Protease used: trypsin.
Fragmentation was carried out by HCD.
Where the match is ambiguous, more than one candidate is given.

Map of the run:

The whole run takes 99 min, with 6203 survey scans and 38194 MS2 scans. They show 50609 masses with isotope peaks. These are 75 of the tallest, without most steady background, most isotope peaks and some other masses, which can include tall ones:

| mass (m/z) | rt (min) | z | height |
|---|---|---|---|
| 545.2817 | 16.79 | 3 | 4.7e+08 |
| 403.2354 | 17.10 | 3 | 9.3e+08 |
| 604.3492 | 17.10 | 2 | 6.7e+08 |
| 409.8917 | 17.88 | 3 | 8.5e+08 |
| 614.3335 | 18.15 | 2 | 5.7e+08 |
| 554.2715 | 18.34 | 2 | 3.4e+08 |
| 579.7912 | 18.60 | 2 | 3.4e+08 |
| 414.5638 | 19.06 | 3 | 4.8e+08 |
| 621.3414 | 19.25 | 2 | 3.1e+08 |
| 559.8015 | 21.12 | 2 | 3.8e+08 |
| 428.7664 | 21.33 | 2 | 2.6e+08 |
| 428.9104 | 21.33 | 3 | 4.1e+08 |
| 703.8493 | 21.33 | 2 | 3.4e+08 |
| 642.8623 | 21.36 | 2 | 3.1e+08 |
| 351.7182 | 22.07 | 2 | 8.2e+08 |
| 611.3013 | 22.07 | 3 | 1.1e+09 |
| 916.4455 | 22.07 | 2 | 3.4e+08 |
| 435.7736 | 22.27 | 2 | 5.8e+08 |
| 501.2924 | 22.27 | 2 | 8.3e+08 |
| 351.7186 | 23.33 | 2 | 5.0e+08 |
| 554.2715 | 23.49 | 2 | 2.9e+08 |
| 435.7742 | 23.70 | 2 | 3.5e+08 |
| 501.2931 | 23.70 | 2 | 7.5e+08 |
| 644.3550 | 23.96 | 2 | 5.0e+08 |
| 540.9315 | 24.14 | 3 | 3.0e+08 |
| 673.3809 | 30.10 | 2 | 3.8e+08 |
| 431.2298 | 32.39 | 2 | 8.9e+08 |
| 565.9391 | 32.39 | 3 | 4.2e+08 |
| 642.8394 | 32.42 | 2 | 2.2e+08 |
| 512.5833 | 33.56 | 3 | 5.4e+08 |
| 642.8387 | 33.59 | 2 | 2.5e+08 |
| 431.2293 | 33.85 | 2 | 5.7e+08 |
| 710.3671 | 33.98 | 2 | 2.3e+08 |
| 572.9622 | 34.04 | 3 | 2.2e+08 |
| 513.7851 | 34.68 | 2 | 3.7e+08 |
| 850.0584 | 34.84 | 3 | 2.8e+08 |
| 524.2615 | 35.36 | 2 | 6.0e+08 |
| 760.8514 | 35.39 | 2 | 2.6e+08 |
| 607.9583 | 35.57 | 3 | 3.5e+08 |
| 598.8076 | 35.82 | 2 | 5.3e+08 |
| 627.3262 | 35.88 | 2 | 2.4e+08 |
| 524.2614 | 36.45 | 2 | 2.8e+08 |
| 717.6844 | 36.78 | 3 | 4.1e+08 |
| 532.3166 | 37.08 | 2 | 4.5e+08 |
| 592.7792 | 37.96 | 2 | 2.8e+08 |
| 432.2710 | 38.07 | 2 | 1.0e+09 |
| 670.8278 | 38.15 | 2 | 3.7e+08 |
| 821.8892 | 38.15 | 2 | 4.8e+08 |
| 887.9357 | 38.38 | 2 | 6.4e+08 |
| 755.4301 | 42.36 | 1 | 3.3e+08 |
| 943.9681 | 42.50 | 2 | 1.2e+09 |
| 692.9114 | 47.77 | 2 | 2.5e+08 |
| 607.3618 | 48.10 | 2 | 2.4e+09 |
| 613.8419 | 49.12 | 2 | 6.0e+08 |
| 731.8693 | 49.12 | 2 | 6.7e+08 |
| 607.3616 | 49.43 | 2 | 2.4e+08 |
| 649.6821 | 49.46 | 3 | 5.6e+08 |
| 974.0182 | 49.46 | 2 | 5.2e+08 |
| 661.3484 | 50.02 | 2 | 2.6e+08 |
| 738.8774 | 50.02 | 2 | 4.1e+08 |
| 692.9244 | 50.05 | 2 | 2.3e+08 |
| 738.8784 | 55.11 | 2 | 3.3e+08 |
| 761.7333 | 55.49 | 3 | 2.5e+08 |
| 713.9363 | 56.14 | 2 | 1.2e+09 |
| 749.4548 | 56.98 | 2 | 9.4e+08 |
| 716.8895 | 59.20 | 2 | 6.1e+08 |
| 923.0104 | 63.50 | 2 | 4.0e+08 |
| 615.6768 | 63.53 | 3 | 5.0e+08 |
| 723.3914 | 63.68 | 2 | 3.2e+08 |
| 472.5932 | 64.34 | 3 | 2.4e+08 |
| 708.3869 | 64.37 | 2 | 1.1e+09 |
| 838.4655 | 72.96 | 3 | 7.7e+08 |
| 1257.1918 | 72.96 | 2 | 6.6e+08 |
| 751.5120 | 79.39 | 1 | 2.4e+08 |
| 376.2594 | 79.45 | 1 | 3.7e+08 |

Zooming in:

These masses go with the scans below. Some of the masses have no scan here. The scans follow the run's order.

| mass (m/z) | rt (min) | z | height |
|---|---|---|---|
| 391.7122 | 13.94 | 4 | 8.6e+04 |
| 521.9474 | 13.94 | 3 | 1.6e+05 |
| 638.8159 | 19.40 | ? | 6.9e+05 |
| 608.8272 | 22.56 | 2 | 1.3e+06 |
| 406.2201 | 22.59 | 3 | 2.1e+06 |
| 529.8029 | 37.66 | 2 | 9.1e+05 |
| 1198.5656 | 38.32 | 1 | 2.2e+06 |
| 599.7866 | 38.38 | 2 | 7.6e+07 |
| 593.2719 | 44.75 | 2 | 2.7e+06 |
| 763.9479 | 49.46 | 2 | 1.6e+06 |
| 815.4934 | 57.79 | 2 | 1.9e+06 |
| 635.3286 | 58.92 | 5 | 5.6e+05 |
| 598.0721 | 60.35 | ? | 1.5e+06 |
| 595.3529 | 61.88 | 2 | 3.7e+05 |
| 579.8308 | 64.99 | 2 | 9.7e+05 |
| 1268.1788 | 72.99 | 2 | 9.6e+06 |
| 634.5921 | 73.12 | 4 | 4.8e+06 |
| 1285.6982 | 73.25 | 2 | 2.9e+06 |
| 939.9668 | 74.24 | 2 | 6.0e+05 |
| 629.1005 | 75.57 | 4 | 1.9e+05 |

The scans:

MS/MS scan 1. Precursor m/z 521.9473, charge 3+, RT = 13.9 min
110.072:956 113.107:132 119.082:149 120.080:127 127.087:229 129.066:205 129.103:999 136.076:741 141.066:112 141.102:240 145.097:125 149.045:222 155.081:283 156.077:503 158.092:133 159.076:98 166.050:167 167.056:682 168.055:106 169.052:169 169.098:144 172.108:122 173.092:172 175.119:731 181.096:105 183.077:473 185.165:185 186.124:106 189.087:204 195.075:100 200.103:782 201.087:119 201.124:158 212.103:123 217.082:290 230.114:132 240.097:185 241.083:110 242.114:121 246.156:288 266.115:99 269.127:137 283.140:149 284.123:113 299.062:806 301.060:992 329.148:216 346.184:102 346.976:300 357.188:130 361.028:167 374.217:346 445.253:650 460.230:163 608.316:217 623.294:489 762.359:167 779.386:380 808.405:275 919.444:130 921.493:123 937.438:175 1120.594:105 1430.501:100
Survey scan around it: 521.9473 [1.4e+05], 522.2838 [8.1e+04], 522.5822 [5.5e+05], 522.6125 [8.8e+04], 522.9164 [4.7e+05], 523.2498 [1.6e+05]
Candidate sequences:
* KSEVAQIK[Carbamidomethyl]YNGNR 0.90
Peak labels:
175.119 y1
346.184 y3
460.230 y4
623.294 y5
808.405 y6
921.493 y7
1120.594 y9
173.092 b3²⁺
158.092 y1-NH3
136.076 Imm-Y

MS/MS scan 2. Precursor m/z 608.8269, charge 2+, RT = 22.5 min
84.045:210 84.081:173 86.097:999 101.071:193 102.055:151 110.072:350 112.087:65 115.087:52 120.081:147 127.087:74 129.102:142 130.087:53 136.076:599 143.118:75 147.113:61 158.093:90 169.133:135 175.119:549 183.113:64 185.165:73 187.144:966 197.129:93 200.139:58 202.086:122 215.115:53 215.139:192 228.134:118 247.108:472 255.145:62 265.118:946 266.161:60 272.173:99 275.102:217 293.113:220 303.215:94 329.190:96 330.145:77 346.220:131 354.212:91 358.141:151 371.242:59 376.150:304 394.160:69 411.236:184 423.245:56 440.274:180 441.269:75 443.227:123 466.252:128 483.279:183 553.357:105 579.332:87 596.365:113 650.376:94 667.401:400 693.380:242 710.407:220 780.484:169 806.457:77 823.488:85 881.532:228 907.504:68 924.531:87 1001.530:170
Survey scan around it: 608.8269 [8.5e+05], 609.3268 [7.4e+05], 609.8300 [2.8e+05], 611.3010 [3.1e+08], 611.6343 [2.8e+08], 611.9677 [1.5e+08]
Candidate sequences:
* EYTINLHK[Carbamyl]R 0.85
Peak labels:
175.119 y1
346.220 y2
483.279 y3
596.365 y4
710.407 y5
823.488 y6
924.531 y7
293.113 b2
394.160 b3
158.093 y1-NH3
329.190 y2-NH3
466.252 y3-NH3
579.332 y4-NH3
693.380 y5-NH3
806.457 y6-NH3
907.504 y7-NH3
275.102 b2-H2O
376.150 b3-H2O
102.055 a1
265.118 a2
187.144 internal TI-CO
197.129 internal TI-H2O
200.139 internal IN-CO
215.139 internal TI
228.134 internal IN
84.045 Imm-E-H2O
86.097 Imm-L/I
110.072 Imm-H
112.087 Imm-R-NH3
136.076 Imm-Y

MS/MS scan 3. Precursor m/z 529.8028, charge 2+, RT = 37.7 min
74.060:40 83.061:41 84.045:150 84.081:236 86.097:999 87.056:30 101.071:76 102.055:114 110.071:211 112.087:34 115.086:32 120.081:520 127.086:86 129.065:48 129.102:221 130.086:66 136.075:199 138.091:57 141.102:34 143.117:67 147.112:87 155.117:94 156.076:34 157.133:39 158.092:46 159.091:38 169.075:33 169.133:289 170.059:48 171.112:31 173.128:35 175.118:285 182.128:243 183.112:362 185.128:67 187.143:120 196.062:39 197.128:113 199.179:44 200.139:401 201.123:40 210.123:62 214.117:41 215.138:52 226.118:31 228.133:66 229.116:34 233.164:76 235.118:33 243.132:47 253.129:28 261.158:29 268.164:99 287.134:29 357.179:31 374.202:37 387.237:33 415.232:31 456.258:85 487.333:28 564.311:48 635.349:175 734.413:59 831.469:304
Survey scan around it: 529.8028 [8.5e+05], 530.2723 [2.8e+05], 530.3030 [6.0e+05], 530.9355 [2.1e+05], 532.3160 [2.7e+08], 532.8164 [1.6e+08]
Candidate sequences:
* QVPVAFLER 0.99
Peak labels:
175.118 y1
564.311 y4
635.349 y5
734.413 y6
831.469 y7
228.133 b2
158.092 y1-NH3
287.134 y2-NH3
210.123 b2-H2O
101.071 a1
200.139 a2
143.117 internal VA-CO
169.133 internal VP-CO
171.112 internal VA
197.128 internal VP
215.138 internal LE-CO
233.164 internal FL-CO
243.132 internal LE
261.158 internal FL
268.164 internal PVA
415.232 internal PVAF
84.045 Imm-E-H2O
86.097 Imm-L/I
102.055 Imm-E
112.087 Imm-R-NH3
120.081 Imm-F

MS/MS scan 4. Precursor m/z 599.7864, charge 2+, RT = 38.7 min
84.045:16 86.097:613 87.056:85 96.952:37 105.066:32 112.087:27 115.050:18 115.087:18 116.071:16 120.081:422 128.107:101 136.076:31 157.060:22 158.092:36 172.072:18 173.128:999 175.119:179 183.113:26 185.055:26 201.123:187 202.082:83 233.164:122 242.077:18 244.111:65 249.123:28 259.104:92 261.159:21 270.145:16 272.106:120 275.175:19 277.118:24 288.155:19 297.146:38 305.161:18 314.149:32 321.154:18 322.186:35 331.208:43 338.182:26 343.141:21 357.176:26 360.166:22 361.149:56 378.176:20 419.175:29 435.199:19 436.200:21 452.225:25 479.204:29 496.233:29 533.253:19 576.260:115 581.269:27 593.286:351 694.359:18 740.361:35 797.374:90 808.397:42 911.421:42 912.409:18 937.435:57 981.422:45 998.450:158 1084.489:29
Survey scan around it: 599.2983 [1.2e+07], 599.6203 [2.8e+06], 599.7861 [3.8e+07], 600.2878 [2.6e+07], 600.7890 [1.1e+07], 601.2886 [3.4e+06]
Candidate sequences:
* SISNGFPC[Propionamide]FR 0.90
Peak labels:
175.119 y1
322.186 y2
496.233 y3
593.286 y4
797.374 y6
911.421 y7
998.450 y8
201.123 b2
288.155 b3
158.092 y1-NH3
305.161 y2-NH3
479.204 y3-NH3
576.260 y4-NH3
981.422 y8-NH3
183.113 b2-H2O
270.145 b3-H2O
173.128 a2
172.072 internal NG
202.082 internal SN
244.111 internal PC[Propionamide]-CO
259.104 internal SNG
272.106 internal PC[Propionamide]
419.175 internal FPC[Propionamide]
86.097 Imm-L/I
87.056 Imm-N
112.087 Imm-R-NH3
120.081 Imm-F

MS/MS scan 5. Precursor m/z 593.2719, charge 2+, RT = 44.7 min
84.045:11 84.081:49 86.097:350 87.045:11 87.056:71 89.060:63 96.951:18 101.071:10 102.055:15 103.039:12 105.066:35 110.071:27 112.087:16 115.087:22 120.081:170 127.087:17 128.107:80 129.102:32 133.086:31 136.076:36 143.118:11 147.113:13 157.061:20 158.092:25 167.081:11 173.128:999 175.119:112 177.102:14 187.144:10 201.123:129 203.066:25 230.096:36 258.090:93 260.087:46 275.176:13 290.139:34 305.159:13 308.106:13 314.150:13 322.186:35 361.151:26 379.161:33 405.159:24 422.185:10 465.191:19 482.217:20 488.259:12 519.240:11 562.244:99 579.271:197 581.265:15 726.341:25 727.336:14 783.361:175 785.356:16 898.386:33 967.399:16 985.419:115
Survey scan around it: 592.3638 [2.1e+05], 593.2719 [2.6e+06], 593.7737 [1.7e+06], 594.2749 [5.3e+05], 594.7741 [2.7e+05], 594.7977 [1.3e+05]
Candidate sequences: none found

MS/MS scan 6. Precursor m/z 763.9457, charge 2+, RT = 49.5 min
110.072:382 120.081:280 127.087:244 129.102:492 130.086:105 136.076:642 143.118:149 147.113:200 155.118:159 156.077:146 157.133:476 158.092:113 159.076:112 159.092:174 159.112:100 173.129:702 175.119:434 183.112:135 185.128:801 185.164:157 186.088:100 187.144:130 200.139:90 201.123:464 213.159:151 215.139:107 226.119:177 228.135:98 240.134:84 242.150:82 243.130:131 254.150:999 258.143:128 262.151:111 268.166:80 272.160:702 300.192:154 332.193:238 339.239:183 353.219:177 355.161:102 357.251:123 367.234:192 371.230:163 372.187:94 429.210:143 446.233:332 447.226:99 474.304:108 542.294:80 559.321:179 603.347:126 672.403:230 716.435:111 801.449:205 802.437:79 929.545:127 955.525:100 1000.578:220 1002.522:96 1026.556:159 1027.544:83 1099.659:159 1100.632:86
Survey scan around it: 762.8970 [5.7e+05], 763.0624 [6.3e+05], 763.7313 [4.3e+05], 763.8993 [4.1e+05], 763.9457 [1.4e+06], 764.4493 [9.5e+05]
Candidate sequences: unknown

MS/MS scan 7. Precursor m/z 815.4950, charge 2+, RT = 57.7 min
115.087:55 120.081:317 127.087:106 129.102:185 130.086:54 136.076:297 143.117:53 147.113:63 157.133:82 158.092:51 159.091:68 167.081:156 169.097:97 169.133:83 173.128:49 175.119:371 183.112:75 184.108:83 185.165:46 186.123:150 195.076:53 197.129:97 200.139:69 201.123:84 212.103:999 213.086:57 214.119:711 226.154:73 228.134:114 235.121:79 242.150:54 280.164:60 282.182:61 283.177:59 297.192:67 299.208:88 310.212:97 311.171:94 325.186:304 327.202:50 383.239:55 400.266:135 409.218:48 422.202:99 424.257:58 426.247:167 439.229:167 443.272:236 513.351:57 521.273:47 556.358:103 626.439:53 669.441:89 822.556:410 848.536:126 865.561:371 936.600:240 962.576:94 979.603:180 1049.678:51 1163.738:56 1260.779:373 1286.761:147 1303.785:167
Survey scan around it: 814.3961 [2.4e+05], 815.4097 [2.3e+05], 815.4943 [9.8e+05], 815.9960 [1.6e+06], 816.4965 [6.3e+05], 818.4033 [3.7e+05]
Candidate sequences:
* GGVLPNINPVLLPK[Carbamyl]R 0.85
Peak labels:
175.119 y1
443.272 y3
556.358 y4
669.441 y5
865.561 y7
979.603 y8
1303.785 y11
214.119 b3
327.202 b4
424.257 b5
158.092 y1-NH3
426.247 y3-NH3
848.536 y7-NH3
962.576 y8-NH3
1286.761 y11-NH3
521.273 b6-NH3
186.123 a3
299.208 a4
310.212 internal VLP
311.171 internal NPV
325.186 internal LPN
439.229 internal PNIN

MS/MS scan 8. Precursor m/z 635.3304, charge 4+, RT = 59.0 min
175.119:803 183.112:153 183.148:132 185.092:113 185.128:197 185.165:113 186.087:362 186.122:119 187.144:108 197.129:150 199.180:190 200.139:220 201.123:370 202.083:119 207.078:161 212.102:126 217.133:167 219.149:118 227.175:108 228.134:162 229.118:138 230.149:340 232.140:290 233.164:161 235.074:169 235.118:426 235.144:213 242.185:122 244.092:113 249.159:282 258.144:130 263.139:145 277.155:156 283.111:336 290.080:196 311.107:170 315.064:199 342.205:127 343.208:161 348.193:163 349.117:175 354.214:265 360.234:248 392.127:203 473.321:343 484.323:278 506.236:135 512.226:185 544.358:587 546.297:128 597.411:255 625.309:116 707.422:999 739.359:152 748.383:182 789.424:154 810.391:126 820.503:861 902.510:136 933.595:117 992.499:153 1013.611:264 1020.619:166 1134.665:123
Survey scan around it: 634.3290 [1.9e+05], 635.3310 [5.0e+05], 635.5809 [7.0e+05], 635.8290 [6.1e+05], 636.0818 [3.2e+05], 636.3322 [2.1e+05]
Candidate sequences:
* N[Deamidated]TMFVPHYNLNANSIIYALKGR picked at isotope +1 0.40
* NTMFVPHYN[Deamidated]LNANSIIYALKGR picked at isotope +1 0.25
* NTMFVPHYNLN[Deamidated]ANSIIYALKGR picked at isotope +1 0.20
Peak labels (first sequence):
175.119 y1
232.140 y2
360.234 y3
473.321 y4
544.358 y5
707.422 y6
354.214 y6²⁺
820.503 y7
933.595 y8
1020.619 y9
1134.665 y10
343.208 y3-NH3
348.193 internal IYA
512.226 internal PHYN
625.309 internal PHYNL
739.359 internal PHYNLN

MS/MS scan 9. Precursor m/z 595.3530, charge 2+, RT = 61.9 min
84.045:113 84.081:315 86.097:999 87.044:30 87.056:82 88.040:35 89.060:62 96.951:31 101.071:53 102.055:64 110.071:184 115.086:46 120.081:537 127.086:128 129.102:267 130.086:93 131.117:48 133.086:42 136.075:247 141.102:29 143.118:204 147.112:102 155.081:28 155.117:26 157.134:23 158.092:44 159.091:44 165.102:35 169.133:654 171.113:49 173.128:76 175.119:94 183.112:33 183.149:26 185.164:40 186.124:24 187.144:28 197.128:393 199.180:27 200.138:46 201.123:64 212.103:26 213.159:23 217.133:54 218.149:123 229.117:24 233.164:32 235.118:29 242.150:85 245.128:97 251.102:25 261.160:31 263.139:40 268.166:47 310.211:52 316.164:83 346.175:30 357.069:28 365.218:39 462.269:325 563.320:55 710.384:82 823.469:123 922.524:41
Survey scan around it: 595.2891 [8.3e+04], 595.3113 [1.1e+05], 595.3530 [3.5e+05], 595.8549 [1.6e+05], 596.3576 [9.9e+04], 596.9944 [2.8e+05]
Candidate sequences:
* GLPVIFTPFAK 0.99
Peak labels:
147.112 y1
218.149 y2
365.218 y3
462.269 y4
563.320 y5
710.384 y6
823.469 y7
171.113 b2
268.166 b3
129.102 y1-H2O
130.086 y1-NH3
200.138 y2-H2O
201.123 y2-NH3
143.118 a2
169.133 internal PV-CO
185.164 internal VI-CO
197.128 internal PV
213.159 internal VI
217.133 internal PF-CO
233.164 internal IF-CO
245.128 internal PF
261.160 internal IF
310.211 internal LPV
316.164 internal PFA
346.175 internal FTP
84.081 Imm-K-NH3
86.097 Imm-L/I
120.081 Imm-F

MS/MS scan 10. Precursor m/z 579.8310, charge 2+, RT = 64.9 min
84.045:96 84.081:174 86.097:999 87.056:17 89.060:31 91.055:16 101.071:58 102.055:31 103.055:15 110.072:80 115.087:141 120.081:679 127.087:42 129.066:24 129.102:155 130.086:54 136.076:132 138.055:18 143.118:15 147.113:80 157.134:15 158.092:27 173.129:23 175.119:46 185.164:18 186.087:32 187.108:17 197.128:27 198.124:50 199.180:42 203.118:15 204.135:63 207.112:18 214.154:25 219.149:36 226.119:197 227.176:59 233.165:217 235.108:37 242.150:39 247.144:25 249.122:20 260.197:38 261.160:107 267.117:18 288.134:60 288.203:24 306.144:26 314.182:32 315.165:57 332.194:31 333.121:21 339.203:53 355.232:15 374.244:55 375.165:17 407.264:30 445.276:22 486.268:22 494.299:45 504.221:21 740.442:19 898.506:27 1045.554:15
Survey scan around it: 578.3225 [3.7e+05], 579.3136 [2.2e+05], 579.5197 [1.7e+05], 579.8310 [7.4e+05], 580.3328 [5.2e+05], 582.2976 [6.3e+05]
Candidate sequences:
* IFGTFVSFLK 0.99
Peak labels:
147.113 y1
260.197 y2
407.264 y3
494.299 y4
740.442 y6
898.506 y8
1045.554 y9
261.160 b2
129.102 y1-H2O
130.086 y1-NH3
233.165 a2
187.108 internal VS
207.112 internal SF-CO
219.149 internal FV-CO
235.108 internal SF
247.144 internal FV
249.122 internal TF
288.134 internal FGT-H2O
306.144 internal FGT
84.081 Imm-K-NH3
86.097 Imm-L/I
120.081 Imm-F

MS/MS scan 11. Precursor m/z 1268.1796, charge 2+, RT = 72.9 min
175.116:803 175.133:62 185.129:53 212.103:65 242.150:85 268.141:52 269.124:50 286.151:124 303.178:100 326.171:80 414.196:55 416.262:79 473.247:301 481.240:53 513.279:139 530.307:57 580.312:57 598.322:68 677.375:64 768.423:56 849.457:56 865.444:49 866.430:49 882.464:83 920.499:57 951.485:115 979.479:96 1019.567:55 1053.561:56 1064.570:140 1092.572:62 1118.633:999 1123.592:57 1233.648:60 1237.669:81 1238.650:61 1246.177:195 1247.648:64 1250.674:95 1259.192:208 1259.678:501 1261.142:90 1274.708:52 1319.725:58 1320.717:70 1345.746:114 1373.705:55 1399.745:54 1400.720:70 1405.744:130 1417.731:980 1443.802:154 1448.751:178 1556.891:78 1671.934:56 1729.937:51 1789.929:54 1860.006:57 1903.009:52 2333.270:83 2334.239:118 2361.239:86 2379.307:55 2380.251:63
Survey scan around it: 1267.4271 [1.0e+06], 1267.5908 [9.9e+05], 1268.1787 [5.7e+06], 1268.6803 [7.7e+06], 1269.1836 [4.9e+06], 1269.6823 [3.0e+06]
Candidate sequences: unidentified

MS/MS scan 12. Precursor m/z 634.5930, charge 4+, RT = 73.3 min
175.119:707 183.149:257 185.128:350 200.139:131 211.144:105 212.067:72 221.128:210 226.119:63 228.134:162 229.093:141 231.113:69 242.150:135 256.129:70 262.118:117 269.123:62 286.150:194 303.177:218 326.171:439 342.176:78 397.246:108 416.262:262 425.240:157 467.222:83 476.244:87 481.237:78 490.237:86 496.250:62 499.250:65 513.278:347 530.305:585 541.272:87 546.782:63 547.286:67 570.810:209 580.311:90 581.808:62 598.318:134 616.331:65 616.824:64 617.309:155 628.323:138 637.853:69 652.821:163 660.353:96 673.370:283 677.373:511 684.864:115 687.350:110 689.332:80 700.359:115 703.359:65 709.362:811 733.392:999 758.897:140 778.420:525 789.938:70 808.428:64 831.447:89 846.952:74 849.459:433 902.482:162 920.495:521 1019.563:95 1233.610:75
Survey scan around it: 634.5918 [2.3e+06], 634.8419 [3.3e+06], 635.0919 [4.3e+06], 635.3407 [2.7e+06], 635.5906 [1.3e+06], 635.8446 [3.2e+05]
Candidate sequences:
* LAGTSSVINNLPLDVVAATFNLQR and a sodium ion in place of a proton (+21.982 Da), position not fixed by the fragments 0.90
Peak labels:
175.119 y1
303.177 y2
416.262 y3
530.305 y4
677.373 y5
778.420 y6
849.459 y7
920.495 y8
1019.563 y9
628.323 y11²⁺
684.864 y12²⁺
733.392 y13²⁺
789.938 y14²⁺
846.952 y15²⁺
185.128 b2
242.150 b3
616.331 b7
286.150 y2-NH3
513.278 y4-NH3
660.353 y5-NH3
831.447 y7-H2O
902.482 y8-H2O
499.250 b6-H2O
598.318 b7-H2O
183.149 internal LP-CO
200.139 internal IN-CO
211.144 internal LP
228.134 internal IN
229.093 internal NN
262.118 internal FN
342.176 internal INN

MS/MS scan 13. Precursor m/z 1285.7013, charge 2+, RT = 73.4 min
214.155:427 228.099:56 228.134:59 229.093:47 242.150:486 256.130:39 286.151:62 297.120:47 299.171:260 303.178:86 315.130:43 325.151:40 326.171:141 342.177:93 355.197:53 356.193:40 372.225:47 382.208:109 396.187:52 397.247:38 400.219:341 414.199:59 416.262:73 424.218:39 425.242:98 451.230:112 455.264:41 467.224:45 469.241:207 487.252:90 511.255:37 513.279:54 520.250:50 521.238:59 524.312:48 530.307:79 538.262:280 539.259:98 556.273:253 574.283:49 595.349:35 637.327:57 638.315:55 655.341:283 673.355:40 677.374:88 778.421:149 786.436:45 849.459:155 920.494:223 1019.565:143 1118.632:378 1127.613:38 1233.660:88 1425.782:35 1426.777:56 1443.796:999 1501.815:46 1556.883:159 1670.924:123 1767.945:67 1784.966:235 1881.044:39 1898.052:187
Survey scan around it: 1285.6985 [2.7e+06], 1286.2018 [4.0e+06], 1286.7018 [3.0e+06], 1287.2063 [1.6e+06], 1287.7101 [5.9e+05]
Against scan 12, the neutral mass is about 35.05 Da heavier. Recurring here: scan 12's y2, y3, y4, y5, y6, y7, y8 and y9.
Candidate sequences:
* [Carbamidomethyl]-LAGTSSVINNLPLDVVAATFNLQR 0.75
Peak labels:
303.178 y2
416.262 y3
530.307 y4
677.374 y5
778.421 y6
849.459 y7
920.494 y8
1019.565 y9
1118.632 y10
1233.660 y11
1443.796 y13
1556.883 y14
1670.924 y15
1784.966 y16
1898.052 y17
242.150 b2
299.171 b3
400.219 b4
487.252 b5
574.283 b6
673.355 b7
786.436 b8
1127.613 b11
286.151 y2-NH3
513.279 y4-NH3
1425.782 y13-H2O
1426.777 y13-NH3
1767.945 y16-NH3
382.208 b4-H2O
469.241 b5-H2O
556.273 b6-H2O
655.341 b7-H2O
214.155 a2
372.225 a4
228.134 internal IN
229.093 internal NN
326.171 internal PLD
342.177 internal INN
356.193 internal NLQ
425.242 internal PLDV
455.264 internal INNL
524.312 internal PLDVV
595.349 internal PLDVVA

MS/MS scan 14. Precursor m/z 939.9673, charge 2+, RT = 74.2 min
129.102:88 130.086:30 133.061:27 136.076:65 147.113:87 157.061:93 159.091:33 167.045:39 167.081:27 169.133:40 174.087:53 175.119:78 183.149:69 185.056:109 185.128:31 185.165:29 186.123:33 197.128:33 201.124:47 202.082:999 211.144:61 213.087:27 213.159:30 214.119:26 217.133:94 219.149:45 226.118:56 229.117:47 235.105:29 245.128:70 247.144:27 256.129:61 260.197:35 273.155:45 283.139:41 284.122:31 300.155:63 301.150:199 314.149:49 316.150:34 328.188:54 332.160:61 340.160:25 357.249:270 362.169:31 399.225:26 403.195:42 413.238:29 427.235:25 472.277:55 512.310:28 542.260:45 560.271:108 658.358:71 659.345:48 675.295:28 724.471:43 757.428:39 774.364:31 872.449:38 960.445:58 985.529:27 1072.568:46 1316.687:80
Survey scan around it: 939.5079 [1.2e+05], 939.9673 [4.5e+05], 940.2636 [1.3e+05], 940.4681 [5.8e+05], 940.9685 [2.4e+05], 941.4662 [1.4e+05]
Candidate sequences:
* SNVFDPFSLDVWDPLK 0.99
Peak labels:
147.113 y1
260.197 y2
357.249 y3
472.277 y4
658.358 y5
757.428 y6
872.449 y7
985.529 y8
1072.568 y9
1316.687 y11
202.082 b2
301.150 b3
129.102 y1-H2O
130.086 y1-NH3
185.056 b2-NH3
283.139 b3-H2O
284.122 b3-NH3
174.087 a2
273.155 a3
183.149 internal PL-CO
186.123 internal NV-CO
201.124 internal SL
211.144 internal PL
213.087 internal DP
214.119 internal NV
217.133 internal PF-CO
219.149 internal VF-CO
229.117 internal LD
235.105 internal FS
245.128 internal PF
247.144 internal VF
314.149 internal PFS-H2O
316.150 internal SLD
328.188 internal LDV
332.160 internal PFS
362.169 internal VFD
560.271 internal PFSLD
159.091 Imm-W

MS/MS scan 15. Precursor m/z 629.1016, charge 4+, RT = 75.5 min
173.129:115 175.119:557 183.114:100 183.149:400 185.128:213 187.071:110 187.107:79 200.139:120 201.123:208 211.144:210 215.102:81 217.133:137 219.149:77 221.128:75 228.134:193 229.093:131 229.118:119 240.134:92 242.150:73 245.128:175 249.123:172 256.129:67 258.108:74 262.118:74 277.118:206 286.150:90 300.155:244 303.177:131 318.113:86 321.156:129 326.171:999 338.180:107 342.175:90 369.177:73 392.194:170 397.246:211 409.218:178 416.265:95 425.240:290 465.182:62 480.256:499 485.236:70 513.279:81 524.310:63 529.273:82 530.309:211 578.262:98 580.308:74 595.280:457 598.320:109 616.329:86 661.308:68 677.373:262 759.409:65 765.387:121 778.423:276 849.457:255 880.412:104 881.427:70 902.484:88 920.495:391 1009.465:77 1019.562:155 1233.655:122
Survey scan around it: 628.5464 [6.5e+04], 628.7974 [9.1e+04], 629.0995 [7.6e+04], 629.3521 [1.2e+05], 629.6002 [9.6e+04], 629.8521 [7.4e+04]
Relative to scan 12, the neutral mass is about 21.97 Da lighter. The peaks in common include scan 12's y2, y3, y4, y5, y6, y7, y8 and y9.
Candidate sequences:
* LAGTSSVINNLPLDVVAATFNLQR 0.99
Peak labels:
175.119 y1
303.177 y2
416.265 y3
530.309 y4
677.373 y5
778.423 y6
849.457 y7
920.495 y8
1019.562 y9
1233.655 y11
185.128 b2
242.150 b3
616.329 b7
286.150 y2-NH3
513.279 y4-NH3
902.484 y8-H2O
598.320 b7-H2O
326.171 internal PLD
342.175 internal INN
425.240 internal PLDV
524.310 internal PLDVV

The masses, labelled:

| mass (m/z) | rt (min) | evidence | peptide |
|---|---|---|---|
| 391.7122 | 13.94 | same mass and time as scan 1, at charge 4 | KSEVAQIK[Carbamidomethyl]YNGNR |
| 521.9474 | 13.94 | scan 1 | KSEVAQIK[Carbamidomethyl]YNGNR |
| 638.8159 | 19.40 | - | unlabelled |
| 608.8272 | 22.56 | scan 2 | EYTINLHK[Carbamyl]R |
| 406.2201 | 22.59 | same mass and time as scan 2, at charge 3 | EYTINLHK[Carbamyl]R |
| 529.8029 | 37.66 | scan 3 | QVPVAFLER |
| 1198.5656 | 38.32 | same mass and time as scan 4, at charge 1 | SISNGFPC[Propionamide]FR |
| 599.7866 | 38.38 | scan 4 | SISNGFPC[Propionamide]FR |
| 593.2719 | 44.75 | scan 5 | unlabelled |
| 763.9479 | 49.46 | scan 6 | unlabelled |
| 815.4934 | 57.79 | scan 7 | GGVLPNINPVLLPK[Carbamyl]R |
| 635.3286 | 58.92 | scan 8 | N[Deamidated]TMFVPHYNLNANSIIYALKGR picked at isotope +1 (uncertain) |
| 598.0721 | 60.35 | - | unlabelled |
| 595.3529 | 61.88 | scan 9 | GLPVIFTPFAK |
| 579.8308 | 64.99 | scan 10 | IFGTFVSFLK |
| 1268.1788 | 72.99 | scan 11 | unlabelled |
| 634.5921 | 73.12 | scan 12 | LAGTSSVINNLPLDVVAATFNLQR with a sodium ion in place of a proton (+21.982 Da); the site is not settled |
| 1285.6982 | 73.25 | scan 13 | [Carbamidomethyl]-LAGTSSVINNLPLDVVAATFNLQR (uncertain) |
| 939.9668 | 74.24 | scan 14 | SNVFDPFSLDVWDPLK |
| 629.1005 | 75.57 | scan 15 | LAGTSSVINNLPLDVVAATFNLQR |